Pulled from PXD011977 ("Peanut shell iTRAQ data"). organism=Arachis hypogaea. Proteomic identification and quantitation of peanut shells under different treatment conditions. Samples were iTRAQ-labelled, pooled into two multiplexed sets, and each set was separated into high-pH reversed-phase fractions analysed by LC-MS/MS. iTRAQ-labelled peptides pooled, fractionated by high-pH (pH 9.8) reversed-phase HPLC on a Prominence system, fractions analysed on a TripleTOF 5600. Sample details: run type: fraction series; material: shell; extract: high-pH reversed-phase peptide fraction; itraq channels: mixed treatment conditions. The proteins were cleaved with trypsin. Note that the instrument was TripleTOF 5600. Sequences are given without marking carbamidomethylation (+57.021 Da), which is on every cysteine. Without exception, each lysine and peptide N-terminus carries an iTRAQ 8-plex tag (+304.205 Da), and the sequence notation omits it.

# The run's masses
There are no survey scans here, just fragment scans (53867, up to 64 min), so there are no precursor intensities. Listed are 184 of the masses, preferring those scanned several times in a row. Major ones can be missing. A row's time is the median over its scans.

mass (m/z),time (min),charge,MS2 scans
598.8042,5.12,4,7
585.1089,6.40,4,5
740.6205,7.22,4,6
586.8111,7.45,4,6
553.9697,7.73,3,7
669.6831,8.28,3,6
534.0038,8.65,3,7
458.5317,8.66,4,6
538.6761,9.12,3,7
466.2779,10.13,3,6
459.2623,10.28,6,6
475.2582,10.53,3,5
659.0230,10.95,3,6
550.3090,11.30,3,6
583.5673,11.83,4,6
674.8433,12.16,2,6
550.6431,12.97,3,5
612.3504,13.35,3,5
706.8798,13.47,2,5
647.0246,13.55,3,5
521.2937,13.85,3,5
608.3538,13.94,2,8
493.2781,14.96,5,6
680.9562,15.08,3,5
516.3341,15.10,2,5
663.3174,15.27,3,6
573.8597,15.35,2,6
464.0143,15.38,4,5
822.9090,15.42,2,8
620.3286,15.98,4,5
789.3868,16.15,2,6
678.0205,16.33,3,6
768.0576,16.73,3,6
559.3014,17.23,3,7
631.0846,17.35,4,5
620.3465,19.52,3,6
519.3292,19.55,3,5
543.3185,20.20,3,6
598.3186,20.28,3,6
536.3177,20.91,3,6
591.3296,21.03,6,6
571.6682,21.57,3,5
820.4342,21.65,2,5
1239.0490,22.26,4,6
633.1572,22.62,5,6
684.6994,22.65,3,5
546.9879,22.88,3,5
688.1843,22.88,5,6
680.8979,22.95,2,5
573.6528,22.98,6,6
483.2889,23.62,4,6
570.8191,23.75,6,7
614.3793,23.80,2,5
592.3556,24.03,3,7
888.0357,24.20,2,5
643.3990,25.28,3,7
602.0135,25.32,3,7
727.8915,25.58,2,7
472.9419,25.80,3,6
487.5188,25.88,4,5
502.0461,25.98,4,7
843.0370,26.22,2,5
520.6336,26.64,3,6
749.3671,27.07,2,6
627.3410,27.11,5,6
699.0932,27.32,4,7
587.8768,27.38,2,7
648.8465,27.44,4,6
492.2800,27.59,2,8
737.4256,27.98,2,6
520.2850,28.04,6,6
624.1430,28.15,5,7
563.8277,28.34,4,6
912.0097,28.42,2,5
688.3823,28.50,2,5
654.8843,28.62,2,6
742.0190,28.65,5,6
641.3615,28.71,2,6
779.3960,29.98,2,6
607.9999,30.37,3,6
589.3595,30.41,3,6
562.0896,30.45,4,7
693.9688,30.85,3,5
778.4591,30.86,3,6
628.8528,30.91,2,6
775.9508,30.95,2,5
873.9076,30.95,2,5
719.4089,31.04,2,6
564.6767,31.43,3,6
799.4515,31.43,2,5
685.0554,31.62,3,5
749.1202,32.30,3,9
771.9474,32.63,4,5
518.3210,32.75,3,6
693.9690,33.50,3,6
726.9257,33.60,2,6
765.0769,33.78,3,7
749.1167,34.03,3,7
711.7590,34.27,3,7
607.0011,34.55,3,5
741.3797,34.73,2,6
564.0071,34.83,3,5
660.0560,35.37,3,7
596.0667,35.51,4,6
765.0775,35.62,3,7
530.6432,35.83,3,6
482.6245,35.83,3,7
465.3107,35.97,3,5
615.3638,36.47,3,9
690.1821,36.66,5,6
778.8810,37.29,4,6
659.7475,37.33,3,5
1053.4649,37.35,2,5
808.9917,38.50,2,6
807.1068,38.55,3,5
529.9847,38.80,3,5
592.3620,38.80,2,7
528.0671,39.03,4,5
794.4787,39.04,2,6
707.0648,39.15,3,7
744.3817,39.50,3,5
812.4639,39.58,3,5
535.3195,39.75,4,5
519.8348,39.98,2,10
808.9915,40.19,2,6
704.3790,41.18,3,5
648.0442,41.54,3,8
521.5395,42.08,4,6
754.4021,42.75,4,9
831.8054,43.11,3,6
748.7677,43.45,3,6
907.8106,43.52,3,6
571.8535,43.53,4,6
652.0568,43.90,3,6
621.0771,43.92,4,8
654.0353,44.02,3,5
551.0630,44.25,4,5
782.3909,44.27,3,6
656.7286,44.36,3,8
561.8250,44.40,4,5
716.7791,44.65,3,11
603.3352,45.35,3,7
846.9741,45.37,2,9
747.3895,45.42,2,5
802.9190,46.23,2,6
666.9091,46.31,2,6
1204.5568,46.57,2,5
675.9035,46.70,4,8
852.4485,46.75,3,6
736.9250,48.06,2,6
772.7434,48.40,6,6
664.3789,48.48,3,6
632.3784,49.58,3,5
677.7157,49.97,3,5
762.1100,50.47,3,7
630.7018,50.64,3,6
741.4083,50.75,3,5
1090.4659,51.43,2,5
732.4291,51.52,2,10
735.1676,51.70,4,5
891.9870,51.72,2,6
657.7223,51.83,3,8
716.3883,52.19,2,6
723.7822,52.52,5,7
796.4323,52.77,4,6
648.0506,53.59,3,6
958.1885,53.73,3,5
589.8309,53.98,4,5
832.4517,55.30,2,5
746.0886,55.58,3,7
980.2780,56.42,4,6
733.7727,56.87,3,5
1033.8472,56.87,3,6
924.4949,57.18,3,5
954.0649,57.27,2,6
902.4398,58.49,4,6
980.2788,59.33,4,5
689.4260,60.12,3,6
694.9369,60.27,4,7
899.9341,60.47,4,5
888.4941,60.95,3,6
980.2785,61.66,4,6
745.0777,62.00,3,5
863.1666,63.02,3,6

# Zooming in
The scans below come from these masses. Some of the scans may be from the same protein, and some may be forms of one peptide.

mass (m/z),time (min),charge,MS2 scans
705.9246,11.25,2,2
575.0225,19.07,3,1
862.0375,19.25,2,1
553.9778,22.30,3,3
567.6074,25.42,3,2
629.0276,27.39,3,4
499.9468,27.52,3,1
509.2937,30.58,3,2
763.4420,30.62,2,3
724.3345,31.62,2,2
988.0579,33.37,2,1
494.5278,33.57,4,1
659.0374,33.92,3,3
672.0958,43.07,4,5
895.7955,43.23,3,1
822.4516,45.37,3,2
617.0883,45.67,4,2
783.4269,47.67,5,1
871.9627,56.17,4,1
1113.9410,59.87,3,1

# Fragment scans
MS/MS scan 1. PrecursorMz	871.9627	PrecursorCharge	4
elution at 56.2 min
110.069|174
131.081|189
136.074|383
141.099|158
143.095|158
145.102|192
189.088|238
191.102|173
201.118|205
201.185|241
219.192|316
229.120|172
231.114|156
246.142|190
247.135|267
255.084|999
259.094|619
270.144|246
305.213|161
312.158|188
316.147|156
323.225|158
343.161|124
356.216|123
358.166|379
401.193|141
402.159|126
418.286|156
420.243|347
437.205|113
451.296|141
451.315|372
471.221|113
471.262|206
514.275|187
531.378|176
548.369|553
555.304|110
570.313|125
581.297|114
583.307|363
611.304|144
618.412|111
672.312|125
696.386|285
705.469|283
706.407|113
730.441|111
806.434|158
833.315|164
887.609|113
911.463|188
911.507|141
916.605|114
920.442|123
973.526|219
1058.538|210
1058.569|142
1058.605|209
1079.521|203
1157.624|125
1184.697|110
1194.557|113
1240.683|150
Top candidate: N(+0.98)YLSQFVVAPDFDENDVEHWLLPK [85%]
Source protein: Glycylpeptide N-tetradecanoyltransferase (Ahy_A09g046049, A0A445BNR8)
Annotation:
451.315 y1
548.369 y2
1079.521 y15^2+
420.243 b1
583.307 b2
696.386 b3
911.463 b5
1058.538 b6
1157.624 b7
555.304 a2
110.069 imm(H)
136.074 imm(Y)
305.213 tag ion

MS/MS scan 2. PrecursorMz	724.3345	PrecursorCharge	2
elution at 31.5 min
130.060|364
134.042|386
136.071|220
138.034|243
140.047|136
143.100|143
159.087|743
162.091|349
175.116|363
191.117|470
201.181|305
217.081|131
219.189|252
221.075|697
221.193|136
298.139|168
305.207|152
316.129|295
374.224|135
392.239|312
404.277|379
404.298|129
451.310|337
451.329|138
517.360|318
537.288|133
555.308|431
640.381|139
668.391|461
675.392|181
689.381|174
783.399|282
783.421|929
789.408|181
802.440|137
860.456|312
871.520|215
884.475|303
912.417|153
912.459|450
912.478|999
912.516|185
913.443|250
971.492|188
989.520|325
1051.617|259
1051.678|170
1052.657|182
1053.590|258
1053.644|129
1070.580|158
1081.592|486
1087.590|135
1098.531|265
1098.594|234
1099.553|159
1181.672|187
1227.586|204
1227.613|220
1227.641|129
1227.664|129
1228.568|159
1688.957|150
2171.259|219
Top candidate: SYLDEWESD [99%]
Source protein: 3-hydroxyisobutyryl-CoA hydrolase (Ahy_A03g014327, A0A445DXE5)
Annotation:
221.075 y2
392.239 b1
555.308 b2
668.391 b3
783.421 b4
912.459 b5
1098.531 b6
1227.586 b7
537.288 b2-H2O

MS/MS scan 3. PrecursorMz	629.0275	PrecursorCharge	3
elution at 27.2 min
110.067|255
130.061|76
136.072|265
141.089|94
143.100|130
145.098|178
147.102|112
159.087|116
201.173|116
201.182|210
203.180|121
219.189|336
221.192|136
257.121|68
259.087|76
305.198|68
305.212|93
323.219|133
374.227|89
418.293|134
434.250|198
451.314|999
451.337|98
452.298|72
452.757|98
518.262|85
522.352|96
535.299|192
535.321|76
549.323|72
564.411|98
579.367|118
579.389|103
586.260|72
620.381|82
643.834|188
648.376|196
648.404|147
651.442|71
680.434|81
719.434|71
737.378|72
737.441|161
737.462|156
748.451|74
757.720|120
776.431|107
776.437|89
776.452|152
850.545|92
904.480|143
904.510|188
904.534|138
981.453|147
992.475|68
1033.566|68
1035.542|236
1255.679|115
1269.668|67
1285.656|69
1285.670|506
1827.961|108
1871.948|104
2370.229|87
Top candidate: ETLQQMLGTGAK [99%]
Source protein: ATP synthase subunit O (Ahy_B08g091148, A0A444Y1J4)
Annotation:
451.314 y1
522.352 y2
579.367 y3
680.434 y4
737.441 y5
850.545 y6
434.250 b1
535.299 b2
648.376 b3
776.452 b4
904.510 b5
1035.542 b6
719.434 y5-H2O
620.381 a3
748.451 a4
305.212 tag ion

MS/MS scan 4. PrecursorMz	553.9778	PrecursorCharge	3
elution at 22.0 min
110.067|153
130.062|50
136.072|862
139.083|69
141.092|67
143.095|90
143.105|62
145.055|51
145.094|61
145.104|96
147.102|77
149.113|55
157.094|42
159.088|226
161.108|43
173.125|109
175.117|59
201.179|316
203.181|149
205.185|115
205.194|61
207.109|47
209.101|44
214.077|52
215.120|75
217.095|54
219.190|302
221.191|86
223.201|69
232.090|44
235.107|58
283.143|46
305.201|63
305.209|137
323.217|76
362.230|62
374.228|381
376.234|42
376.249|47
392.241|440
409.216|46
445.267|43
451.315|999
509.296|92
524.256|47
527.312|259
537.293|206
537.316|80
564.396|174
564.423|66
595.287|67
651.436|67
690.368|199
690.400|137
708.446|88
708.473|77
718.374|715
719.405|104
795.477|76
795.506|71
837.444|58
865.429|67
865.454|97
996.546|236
Top candidate: SYYFSGSLK [99%]
Source protein: Peptidase A1 domain-containing protein (Ahy_A08g038528, A0A445BTN3)
Annotation:
451.315 y1
564.396 y2
651.436 y3
708.446 y4
795.477 y5
392.241 b1
718.374 b3
865.429 b4
537.293 b2-H2O
527.312 a2
690.368 a3
232.090 internal SGS
136.072 imm(Y)
305.209 tag ion

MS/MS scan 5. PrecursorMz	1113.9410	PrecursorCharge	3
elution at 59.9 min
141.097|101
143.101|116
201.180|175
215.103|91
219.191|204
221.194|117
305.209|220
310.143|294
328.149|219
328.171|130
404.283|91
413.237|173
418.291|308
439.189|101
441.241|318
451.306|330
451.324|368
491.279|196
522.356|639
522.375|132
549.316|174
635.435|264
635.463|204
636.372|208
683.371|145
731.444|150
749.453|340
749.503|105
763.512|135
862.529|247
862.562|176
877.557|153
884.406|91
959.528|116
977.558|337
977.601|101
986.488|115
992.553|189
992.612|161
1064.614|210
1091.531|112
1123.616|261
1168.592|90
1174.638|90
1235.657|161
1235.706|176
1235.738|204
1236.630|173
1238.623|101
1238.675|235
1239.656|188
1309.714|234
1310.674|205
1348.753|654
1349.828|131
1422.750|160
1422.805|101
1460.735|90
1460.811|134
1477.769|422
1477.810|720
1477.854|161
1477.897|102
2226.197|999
Top candidate: IMSLIDSGNIEPTELLADMDNQIAK [99%]
Source protein: 65-kDa microtubule-associated protein (Ahy_A01g004680, A0A445EWU8)
Annotation:
451.324 y1
522.356 y2
635.435 y3
763.512 y4
877.557 y5
992.553 y6
1123.616 y7
1238.623 y8
1422.750 y10
418.291 b1
636.372 b3
749.453 b4
862.529 b5
977.558 b6
1064.614 b7
1235.657 b9
1348.753 b10
1477.769 b11
731.444 b4-H2O
1460.735 b11-NH3
328.149 internal EPT
413.237 internal LLAD

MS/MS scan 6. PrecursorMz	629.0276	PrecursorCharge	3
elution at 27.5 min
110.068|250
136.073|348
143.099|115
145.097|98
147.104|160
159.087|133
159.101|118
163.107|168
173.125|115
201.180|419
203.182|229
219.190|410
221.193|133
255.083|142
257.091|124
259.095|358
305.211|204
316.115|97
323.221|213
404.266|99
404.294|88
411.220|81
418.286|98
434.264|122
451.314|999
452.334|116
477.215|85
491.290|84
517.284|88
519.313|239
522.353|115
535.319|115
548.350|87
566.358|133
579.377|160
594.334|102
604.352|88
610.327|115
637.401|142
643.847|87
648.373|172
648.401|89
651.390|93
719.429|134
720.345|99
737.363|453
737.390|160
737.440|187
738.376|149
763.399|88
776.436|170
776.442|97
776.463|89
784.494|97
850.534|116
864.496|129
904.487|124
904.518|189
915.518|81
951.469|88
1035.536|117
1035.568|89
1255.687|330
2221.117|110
Same precursor as scan 3 and at about the same time. Shared peaks include that scan's b4, b5, b6, y1, y2, y3, y5 and y6.
Top candidate: ETLQQMLGTGAK [99%]
Source protein: ATP synthase subunit O (Ahy_B08g091148, A0A444Y1J4)
Annotation:
451.314 y1
522.353 y2
579.377 y3
737.440 y5
850.534 y6
491.290 y7^2+
434.264 b1
776.442 b4
904.518 b5
1035.536 b6
719.429 y5-H2O
517.284 b2-H2O
305.211 tag ion

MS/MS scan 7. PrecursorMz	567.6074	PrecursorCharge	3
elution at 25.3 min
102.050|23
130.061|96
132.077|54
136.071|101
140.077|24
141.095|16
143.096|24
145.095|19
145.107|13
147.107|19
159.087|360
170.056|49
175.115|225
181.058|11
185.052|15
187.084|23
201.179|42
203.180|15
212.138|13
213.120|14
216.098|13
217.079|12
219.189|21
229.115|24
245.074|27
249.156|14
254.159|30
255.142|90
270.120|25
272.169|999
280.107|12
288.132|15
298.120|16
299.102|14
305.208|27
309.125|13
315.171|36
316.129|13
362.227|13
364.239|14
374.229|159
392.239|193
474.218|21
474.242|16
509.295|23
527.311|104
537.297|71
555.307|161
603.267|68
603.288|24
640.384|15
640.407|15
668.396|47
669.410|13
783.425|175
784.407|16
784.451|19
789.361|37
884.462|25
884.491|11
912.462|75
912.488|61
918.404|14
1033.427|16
Relative to scan 2, the neutral mass is about 253.15 Da heavier. The peaks in common include that scan's b1, b2, b3, b4 and b5.
Top candidate: SYLDEWESDPR [99%]
Source protein: 3-hydroxyisobutyryl-CoA hydrolase (Ahy_A03g014327, A0A445DXE5)
Annotation:
272.169 y2
603.267 y5
789.361 y6
918.404 y7
1033.427 y8
392.239 b1
555.307 b2
668.396 b3
783.425 b4
912.462 b5
255.142 y2-NH3
537.297 b2-H2O
527.311 a2
640.407 a3
298.120 internal EW-H2O
316.129 internal EW

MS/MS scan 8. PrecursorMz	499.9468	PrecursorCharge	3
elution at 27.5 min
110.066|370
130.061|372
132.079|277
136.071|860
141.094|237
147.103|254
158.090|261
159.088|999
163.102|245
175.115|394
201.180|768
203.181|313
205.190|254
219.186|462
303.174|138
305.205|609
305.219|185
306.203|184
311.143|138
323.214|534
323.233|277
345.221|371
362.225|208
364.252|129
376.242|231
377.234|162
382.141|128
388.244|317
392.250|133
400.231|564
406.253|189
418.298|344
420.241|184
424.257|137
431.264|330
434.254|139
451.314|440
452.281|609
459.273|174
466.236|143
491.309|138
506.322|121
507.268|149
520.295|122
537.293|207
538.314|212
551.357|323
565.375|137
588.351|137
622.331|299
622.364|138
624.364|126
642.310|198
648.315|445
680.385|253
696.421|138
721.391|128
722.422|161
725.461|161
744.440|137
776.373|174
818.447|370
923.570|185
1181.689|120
Top candidate: FVEPVYNAVR [99%]
Source protein: a variant or close relative of Peptidase A1 domain-containing protein (Ahy_A08g038528, A0A445BTN3)
Annotation:
345.221 y3
459.273 y4
622.331 y5
721.391 y6
818.447 y7
452.281 b1
551.357 b2
680.385 b3
158.090 y1-NH3

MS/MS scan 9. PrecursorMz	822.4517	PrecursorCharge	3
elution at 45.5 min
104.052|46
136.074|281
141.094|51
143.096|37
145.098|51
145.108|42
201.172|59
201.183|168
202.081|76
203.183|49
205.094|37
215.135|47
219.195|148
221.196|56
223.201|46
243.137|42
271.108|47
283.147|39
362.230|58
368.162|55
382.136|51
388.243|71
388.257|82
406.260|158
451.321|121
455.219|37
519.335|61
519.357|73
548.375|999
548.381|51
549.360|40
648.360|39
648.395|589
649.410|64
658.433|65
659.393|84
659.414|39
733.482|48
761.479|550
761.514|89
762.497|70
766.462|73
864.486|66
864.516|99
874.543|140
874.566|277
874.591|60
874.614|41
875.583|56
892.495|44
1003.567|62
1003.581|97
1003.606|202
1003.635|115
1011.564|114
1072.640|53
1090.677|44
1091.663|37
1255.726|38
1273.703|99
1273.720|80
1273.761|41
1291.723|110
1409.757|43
Top candidate: TLELLESNSYFGMQPK [99%]
Source protein: UTP-monosaccharide-1-phosphate uridylyltransferase (Ahy_A08g038181, A0A445BST8)
Annotation:
451.321 y1
548.375 y2
864.486 y5
1011.564 y6
406.260 b1
519.335 b2
648.395 b3
761.479 b4
874.566 b5
1003.606 b6
1291.723 b9
659.393 y3-NH3
1072.640 b7-H2O
1273.703 b9-H2O
733.482 a4
243.137 internal LE
368.162 internal YFG
104.052 imm(M)
136.074 imm(Y)

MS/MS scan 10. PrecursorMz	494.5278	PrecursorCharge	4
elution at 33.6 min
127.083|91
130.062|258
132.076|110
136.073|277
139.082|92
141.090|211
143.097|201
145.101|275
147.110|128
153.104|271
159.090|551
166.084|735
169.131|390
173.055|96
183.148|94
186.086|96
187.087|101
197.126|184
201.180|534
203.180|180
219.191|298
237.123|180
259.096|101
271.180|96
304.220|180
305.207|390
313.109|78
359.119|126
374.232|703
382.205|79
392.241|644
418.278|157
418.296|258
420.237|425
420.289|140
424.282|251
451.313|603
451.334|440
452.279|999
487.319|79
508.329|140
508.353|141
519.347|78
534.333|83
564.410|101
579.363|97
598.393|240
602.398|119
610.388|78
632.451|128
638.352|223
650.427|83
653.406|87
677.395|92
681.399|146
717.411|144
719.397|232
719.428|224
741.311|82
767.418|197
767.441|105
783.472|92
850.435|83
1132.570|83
Top candidate: FWETQPVGQFK [99%]
Source protein: Glycylpeptide N-tetradecanoyltransferase (Ahy_A09g046049, A0A445BNR8)
Annotation:
451.313 y1
598.393 y2
783.472 y4
392.241 y4^2+
452.279 b1
638.352 b2
767.418 b3
850.435 b4-H2O
424.282 a1
159.090 imm(W)

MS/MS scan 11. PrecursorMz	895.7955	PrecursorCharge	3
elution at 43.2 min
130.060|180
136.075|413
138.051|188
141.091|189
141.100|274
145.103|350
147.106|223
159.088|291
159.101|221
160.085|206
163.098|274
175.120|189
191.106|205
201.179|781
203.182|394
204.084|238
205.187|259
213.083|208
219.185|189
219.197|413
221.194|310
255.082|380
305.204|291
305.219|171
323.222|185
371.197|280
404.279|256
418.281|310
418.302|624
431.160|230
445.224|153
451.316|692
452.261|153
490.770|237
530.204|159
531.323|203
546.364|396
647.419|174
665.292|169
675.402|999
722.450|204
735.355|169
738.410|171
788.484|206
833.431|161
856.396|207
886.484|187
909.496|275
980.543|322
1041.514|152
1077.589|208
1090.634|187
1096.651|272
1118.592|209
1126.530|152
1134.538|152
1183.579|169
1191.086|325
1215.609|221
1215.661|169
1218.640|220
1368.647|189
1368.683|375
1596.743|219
Top candidate: LQEIWDEVGESDEERDK [99%]
Source protein: 65-kDa microtubule-associated protein (Ahy_A01g004680, A0A445EWU8)
Annotation:
451.316 y1
722.450 y3
980.543 y5
490.770 y5^2+
1368.647 y9
1596.743 y11
856.396 y12^2+
1134.538 y16^2+
418.302 b1
546.364 b2
675.402 b3
788.484 b4
1218.640 b7
647.419 a3
371.197 internal QEI
431.160 internal WDE

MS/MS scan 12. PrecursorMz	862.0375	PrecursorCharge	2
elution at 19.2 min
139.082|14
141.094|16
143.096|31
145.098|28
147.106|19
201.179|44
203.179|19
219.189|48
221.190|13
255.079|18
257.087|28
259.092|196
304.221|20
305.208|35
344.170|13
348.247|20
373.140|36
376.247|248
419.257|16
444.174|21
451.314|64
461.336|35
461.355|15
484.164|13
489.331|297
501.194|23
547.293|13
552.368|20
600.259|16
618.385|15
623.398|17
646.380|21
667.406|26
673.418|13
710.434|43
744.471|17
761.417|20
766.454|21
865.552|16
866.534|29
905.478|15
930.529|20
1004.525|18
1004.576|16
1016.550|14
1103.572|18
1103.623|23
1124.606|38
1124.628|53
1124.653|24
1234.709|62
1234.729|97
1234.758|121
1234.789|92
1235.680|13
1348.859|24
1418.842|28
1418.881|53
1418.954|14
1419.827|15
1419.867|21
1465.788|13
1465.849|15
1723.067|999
Top candidate: AIPSALGVSATK [99%]
Source protein: UTP-monosaccharide-1-phosphate uridylyltransferase (Ahy_A08g038181, A0A445BST8)
Annotation:
451.314 y1
552.368 y2
623.398 y3
710.434 y4
866.534 y6
1234.729 y10
376.247 b1
489.331 b2
673.418 b4
461.336 a2

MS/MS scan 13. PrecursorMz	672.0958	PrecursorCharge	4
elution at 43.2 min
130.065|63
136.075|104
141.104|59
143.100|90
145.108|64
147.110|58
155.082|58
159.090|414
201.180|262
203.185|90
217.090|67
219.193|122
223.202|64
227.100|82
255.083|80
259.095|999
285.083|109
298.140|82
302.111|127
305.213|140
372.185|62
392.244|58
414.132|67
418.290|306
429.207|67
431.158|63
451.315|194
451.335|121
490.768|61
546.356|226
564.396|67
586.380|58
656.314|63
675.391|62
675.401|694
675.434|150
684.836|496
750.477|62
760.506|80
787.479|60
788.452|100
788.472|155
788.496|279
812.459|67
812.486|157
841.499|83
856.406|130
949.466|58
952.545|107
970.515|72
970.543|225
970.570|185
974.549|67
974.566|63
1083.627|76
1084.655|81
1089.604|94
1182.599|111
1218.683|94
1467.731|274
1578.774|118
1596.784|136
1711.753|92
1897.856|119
Same neutral mass as scan 11, in a different charge state and at about the same time. Recurring here: that scan's b1, b2, b3, b4, y1, y5^2+ and y12^2+.
Top candidate: LQEIWDEVGESDEERDK [99%]
Source protein: 65-kDa microtubule-associated protein (Ahy_A01g004680, A0A445EWU8)
Annotation:
451.315 y1
490.768 y5^2+
1182.599 y7
656.314 y8^2+
684.836 y9^2+
1467.731 y10
1596.784 y11
856.406 y12^2+
1897.856 y13
418.290 b1
546.356 b2
675.401 b3
788.472 b4
974.566 b5
1089.604 b6
1578.774 y11-H2O
259.095 internal EE
431.158 internal WDE
159.090 imm(W)
305.213 tag ion

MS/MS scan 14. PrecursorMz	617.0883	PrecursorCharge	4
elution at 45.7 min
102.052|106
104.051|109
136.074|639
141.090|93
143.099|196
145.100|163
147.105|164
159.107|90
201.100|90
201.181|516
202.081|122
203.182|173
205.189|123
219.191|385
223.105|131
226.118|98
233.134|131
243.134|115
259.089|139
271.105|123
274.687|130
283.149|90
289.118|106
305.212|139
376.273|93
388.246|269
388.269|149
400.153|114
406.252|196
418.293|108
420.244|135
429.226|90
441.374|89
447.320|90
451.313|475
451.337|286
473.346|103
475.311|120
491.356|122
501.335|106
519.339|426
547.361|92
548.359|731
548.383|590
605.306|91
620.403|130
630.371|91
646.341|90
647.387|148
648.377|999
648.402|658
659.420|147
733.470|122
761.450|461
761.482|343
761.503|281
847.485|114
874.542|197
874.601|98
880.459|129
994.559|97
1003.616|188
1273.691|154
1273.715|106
The same neutral mass as scan 9, at another charge and at about the same time. The peaks in common include scan 9's b1, b2, b4 and y1.
Top candidate: TLELLESNSYFGMQPK [99%]
Source protein: UTP-monosaccharide-1-phosphate uridylyltransferase (Ahy_A08g038181, A0A445BST8)
Annotation:
451.313 y1
548.359 y2
274.687 y2^2+
406.252 b1
519.339 b2
648.377 b3
761.482 b4
874.542 b5
501.335 b2-H2O
630.371 b3-H2O
1273.691 b9-H2O
491.356 a2
620.403 a3
733.470 a4
104.051 imm(M)
136.074 imm(Y)
305.212 tag ion

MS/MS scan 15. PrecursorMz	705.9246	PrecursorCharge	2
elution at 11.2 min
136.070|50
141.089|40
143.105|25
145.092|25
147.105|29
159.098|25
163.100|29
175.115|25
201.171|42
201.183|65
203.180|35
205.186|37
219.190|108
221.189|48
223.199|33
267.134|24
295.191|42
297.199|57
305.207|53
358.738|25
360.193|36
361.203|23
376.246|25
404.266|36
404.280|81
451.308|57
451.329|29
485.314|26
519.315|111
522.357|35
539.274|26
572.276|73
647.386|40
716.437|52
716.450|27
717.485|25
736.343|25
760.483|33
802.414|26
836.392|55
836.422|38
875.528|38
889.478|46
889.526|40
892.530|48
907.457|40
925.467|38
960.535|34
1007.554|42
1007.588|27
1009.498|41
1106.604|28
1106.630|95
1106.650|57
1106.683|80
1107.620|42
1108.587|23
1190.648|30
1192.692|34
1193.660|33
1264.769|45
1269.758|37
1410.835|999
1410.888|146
Top candidate: VDQLEAK [35%]
Source protein: UTP-monosaccharide-1-phosphate uridylyltransferase (Ahy_A08g038181, A0A445BST8), if the peptide is right
Annotation:
522.357 y2
892.530 y5
1007.554 y6
404.280 b1
519.315 b2
889.478 b5
960.535 b6
875.528 y5-NH3
1410.835 parent

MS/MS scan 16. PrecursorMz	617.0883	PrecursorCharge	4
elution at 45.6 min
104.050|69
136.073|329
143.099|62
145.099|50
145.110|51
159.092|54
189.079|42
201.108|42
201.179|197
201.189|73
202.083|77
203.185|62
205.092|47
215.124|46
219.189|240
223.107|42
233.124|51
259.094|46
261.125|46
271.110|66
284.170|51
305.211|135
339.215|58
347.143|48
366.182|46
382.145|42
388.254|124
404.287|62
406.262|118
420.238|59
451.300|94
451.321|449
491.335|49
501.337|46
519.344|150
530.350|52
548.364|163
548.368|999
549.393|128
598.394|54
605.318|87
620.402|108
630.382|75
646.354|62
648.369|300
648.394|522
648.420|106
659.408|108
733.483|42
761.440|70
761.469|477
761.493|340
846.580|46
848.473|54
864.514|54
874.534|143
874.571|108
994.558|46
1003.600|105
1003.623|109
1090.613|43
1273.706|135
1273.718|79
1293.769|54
Same precursor as scan 14 and at about the same time. The peaks in common include that scan's b1, b2, b4, y1 and y2.
Top candidate: TLELLESNSYFGMQPK [99%]
Source protein: UTP-monosaccharide-1-phosphate uridylyltransferase (Ahy_A08g038181, A0A445BST8)
Annotation:
451.321 y1
548.368 y2
406.262 b1
519.344 b2
648.394 b3
761.469 b4
874.571 b5
1003.600 b6
1090.613 b7
659.408 y3-NH3
501.337 b2-H2O
630.382 b3-H2O
1273.706 b9-H2O
620.402 a3
733.483 a4
202.083 internal SN
136.073 imm(Y)
305.211 tag ion

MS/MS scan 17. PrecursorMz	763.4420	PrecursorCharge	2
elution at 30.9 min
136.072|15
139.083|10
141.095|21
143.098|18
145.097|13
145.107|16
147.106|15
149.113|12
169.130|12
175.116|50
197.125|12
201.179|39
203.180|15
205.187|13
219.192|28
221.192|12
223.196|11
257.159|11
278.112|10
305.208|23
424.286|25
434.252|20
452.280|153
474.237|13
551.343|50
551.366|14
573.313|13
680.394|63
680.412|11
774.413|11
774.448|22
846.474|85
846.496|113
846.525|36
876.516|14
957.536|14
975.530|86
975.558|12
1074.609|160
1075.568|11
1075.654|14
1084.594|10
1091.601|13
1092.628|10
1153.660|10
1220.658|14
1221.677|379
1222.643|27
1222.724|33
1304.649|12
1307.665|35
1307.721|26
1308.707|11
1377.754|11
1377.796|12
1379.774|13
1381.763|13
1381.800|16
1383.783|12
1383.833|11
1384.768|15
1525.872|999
Top candidate: FVEPVYNVVR [99%]
Source protein: Peptidase A1 domain-containing protein (Ahy_A08g038528, A0A445BTN3)
Annotation:
175.116 y1
846.474 y7
975.530 y8
1074.609 y9
452.280 b1
551.343 b2
680.394 b3
876.516 b5
257.159 y2-NH3
424.286 a1
1525.872 parent
474.237 internal PVYN

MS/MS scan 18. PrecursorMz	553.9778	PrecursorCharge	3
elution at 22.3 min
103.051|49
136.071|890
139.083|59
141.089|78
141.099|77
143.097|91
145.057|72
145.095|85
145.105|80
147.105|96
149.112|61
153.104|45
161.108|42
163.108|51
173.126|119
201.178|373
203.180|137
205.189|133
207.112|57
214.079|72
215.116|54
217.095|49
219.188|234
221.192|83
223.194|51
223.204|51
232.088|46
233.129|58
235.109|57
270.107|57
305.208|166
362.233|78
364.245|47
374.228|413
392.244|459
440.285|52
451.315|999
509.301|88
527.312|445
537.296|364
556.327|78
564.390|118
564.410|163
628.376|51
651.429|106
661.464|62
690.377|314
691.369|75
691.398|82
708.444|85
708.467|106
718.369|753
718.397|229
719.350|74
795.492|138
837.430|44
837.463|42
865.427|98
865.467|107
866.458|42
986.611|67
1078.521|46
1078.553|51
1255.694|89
The same precursor as scan 4 and at about the same time. Shared peaks include scan 4's b1, b3, b4, y1, y2, y3 and y5.
Top candidate: SYYFSGSLK [99%]
Source protein: Peptidase A1 domain-containing protein (Ahy_A08g038528, A0A445BTN3)
Annotation:
451.315 y1
564.410 y2
651.429 y3
708.467 y4
795.492 y5
392.244 b1
718.369 b3
865.427 b4
537.296 b2-H2O
1078.521 b7-H2O
364.245 a1
527.312 a2
690.377 a3
207.112 internal FS-CO
217.095 internal FS-H2O
235.109 internal FS

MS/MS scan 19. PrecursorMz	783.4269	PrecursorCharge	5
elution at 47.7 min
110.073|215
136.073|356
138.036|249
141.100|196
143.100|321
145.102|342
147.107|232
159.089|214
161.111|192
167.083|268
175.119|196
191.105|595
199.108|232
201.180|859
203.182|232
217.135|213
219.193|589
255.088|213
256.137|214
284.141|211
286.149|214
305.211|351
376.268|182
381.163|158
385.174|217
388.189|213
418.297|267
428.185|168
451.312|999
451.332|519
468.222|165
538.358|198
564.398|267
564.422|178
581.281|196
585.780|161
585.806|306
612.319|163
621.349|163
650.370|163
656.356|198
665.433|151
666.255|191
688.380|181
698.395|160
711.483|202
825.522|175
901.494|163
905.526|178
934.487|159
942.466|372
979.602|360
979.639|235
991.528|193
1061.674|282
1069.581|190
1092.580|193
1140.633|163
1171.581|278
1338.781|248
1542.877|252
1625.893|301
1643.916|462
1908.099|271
Top candidate: AGKNPFDGFTPSVPTGETLTFADENFIK [90%]
Source protein: UTP-monosaccharide-1-phosphate uridylyltransferase (Ahy_A08g038181, A0A445BST8)
Annotation:
451.312 y1
564.398 y2
711.483 y3
825.522 y4
1069.581 y6
1140.633 y7
979.602 b4
1338.781 b7
698.395 b8^2+
1542.877 b9
1643.916 b10
1625.893 b10-H2O
385.174 internal PTGE

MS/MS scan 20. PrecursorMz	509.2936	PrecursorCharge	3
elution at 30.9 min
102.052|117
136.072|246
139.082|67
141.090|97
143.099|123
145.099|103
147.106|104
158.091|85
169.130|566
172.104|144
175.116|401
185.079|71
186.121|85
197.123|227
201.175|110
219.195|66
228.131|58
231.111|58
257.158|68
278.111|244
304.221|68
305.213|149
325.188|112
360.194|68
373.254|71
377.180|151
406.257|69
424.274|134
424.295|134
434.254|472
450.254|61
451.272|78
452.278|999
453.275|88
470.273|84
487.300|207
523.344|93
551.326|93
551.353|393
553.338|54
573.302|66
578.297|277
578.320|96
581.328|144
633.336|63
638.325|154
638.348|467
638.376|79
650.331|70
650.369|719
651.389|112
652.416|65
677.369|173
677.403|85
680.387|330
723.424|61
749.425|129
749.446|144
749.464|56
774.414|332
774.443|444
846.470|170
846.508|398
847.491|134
Same neutral mass as scan 17, in a different charge state and at about the same time. Recurring here: scan 17's b1, b2, b3, y1 and y7.
Top candidate: FVEPVYNVVR [99%]
Source protein: Peptidase A1 domain-containing protein (Ahy_A08g038528, A0A445BTN3)
Annotation:
175.116 y1
373.254 y3
487.300 y4
650.369 y5
749.425 y6
846.470 y7
452.278 b1
551.353 b2
680.387 b3
158.091 y1-NH3
257.158 y2-NH3
470.273 y4-NH3
633.336 y5-NH3
424.295 a1
523.344 a2
377.180 internal VYN
573.302 internal PVYNV
136.072 imm(Y)
305.213 tag ion

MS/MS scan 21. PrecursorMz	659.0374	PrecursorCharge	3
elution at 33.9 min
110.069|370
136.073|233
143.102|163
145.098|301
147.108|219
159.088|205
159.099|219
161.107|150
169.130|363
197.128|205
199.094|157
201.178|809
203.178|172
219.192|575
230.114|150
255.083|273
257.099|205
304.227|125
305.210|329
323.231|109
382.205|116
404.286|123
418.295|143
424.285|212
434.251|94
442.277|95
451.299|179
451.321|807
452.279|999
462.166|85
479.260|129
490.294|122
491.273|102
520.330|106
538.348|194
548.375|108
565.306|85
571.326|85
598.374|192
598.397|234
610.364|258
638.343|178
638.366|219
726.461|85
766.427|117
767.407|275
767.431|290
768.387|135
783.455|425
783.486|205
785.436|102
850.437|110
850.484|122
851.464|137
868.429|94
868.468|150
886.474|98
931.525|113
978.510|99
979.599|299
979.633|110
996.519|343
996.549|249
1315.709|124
The same neutral mass as scan 10, in a different charge state and at about the same time. Recurring here: that scan's b1, b2, b3, y1, y2 and y4.
Top candidate: FWETQPVGQFK [99%]
Source protein: Glycylpeptide N-tetradecanoyltransferase (Ahy_A09g046049, A0A445BNR8)
Annotation:
451.321 y1
598.397 y2
726.461 y3
783.455 y4
979.599 y6
490.294 y6^2+
452.279 b1
638.366 b2
767.407 b3
868.468 b4
996.519 b5
766.427 y4-NH3
850.437 b4-H2O
978.510 b5-H2O
424.285 a1
610.364 a2

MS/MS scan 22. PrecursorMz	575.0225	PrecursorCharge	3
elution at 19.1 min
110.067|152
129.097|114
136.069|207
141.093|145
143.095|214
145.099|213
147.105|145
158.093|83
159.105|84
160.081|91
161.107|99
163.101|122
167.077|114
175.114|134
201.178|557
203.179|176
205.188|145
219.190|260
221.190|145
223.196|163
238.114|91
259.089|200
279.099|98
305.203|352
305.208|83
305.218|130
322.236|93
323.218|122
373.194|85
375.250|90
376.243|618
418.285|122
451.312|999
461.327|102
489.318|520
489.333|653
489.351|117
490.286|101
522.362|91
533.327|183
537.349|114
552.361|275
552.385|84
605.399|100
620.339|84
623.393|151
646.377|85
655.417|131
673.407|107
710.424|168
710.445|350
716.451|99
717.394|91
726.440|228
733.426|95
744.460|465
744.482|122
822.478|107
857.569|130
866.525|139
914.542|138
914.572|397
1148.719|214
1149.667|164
The same neutral mass as scan 12, at another charge and at about the same time. Recurring here: that scan's b1, b2, b4, y1, y2, y3, y4 and y6.
Top candidate: AIPSALGVSATK [99%]
Source protein: UTP-monosaccharide-1-phosphate uridylyltransferase (Ahy_A08g038181, A0A445BST8)
Annotation:
451.312 y1
552.361 y2
623.393 y3
710.445 y4
866.525 y6
376.243 b1
489.333 b2
673.407 b4
744.460 b5
914.572 b7
605.399 y3-H2O
655.417 b4-H2O
726.440 b5-H2O
305.208 tag ion

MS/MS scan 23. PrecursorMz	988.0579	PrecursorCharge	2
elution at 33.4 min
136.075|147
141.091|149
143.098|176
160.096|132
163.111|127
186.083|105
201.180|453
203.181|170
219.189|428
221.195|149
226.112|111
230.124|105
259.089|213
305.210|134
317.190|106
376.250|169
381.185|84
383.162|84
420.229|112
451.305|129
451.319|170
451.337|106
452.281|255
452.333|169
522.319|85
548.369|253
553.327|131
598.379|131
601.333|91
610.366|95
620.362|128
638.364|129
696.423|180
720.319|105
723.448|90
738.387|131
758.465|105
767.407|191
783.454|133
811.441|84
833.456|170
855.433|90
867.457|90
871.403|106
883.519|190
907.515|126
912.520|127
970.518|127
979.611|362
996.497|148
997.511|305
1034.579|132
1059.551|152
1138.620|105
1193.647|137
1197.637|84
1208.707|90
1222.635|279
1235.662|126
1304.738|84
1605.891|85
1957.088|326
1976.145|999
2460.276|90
The same neutral mass as scan 21, in a different charge state. Shared peaks include that scan's b1, b2, b3, b5, y1 and y4.
Top candidate: FWETQPVGQFK [90%]
Source protein: Glycylpeptide N-tetradecanoyltransferase (Ahy_A09g046049, A0A445BNR8)
Annotation:
451.319 y1
598.379 y2
783.454 y4
1208.707 y8
452.281 b1
638.364 b2
767.407 b3
996.497 b5
620.362 b2-H2O
610.366 a2

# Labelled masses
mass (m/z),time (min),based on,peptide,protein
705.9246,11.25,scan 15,VDQLEAK (only a guess),"UTP-monosaccharide-1-phosphate uridylyltransferase (A0A445BST8), if the peptide is right"
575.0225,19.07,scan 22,AIPSALGVSATK,UTP-monosaccharide-1-phosphate uridylyltransferase (A0A445BST8)
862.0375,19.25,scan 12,AIPSALGVSATK,UTP-monosaccharide-1-phosphate uridylyltransferase (A0A445BST8)
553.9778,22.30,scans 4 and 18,SYYFSGSLK,Peptidase A1 domain-containing protein (A0A445BTN3)
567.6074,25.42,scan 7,SYLDEWESDPR,3-hydroxyisobutyryl-CoA hydrolase (A0A445DXE5)
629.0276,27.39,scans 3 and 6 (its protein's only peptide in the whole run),ETLQQMLGTGAK,ATP synthase subunit O (A0A444Y1J4) (rests on one peptide)
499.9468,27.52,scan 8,FVEPVYNAVR,a variant or close relative of Peptidase A1 domain-containing protein (A0A445BTN3)
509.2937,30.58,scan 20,FVEPVYNVVR,Peptidase A1 domain-containing protein (A0A445BTN3)
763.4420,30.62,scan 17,FVEPVYNVVR,Peptidase A1 domain-containing protein (A0A445BTN3)
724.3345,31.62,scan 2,SYLDEWESD,3-hydroxyisobutyryl-CoA hydrolase (A0A445DXE5)
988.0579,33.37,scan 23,FWETQPVGQFK,Glycylpeptide N-tetradecanoyltransferase (A0A445BNR8)
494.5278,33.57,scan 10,FWETQPVGQFK,Glycylpeptide N-tetradecanoyltransferase (A0A445BNR8)
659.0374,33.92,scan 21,FWETQPVGQFK,Glycylpeptide N-tetradecanoyltransferase (A0A445BNR8)
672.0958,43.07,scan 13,LQEIWDEVGESDEERDK,65-kDa microtubule-associated protein (A0A445EWU8)
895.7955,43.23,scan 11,LQEIWDEVGESDEERDK,65-kDa microtubule-associated protein (A0A445EWU8)
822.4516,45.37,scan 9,TLELLESNSYFGMQPK,UTP-monosaccharide-1-phosphate uridylyltransferase (A0A445BST8)
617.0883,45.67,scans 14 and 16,TLELLESNSYFGMQPK,UTP-monosaccharide-1-phosphate uridylyltransferase (A0A445BST8)
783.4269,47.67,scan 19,AGKNPFDGFTPSVPTGETLTFADENFIK,UTP-monosaccharide-1-phosphate uridylyltransferase (A0A445BST8)
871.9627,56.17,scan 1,N(+0.98)YLSQFVVAPDFDENDVEHWLLPK,Glycylpeptide N-tetradecanoyltransferase (A0A445BNR8)
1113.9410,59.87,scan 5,IMSLIDSGNIEPTELLADMDNQIAK,65-kDa microtubule-associated protein (A0A445EWU8)

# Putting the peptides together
- Scans 1, 10, 21 and 23: 2 peptides of Glycylpeptide N-tetradecanoyltransferase (Ahy_A09g046049, A0A445BNR8). These scans cover residues 64-74 and 305-328 of its 448 residues.
- Scans 2 and 7: 2 peptides of 3-hydroxyisobutyryl-CoA hydrolase (Ahy_A03g014327, A0A445DXE5). These scans cover residues 87-97 of its 454 residues.
- Scans 4, 8, 17, 18 and 20: 3 peptides of Peptidase A1 domain-containing protein (Ahy_A08g038528, A0A445BTN3) or of its close relatives.
- Scans 5, 11 and 13: 2 peptides of 65-kDa microtubule-associated protein (Ahy_A01g004680, A0A445EWU8). These scans cover residues 23-39 and 349-373 of its 583 residues.
- Scans 9, 12, 14, 16, 19 and 22: 3 peptides of UTP-monosaccharide-1-phosphate uridylyltransferase (Ahy_A08g038181, A0A445BST8). These scans cover residues 79-106, 188-203 and 277-288 of its 612 residues. Scan 15 may belong here too.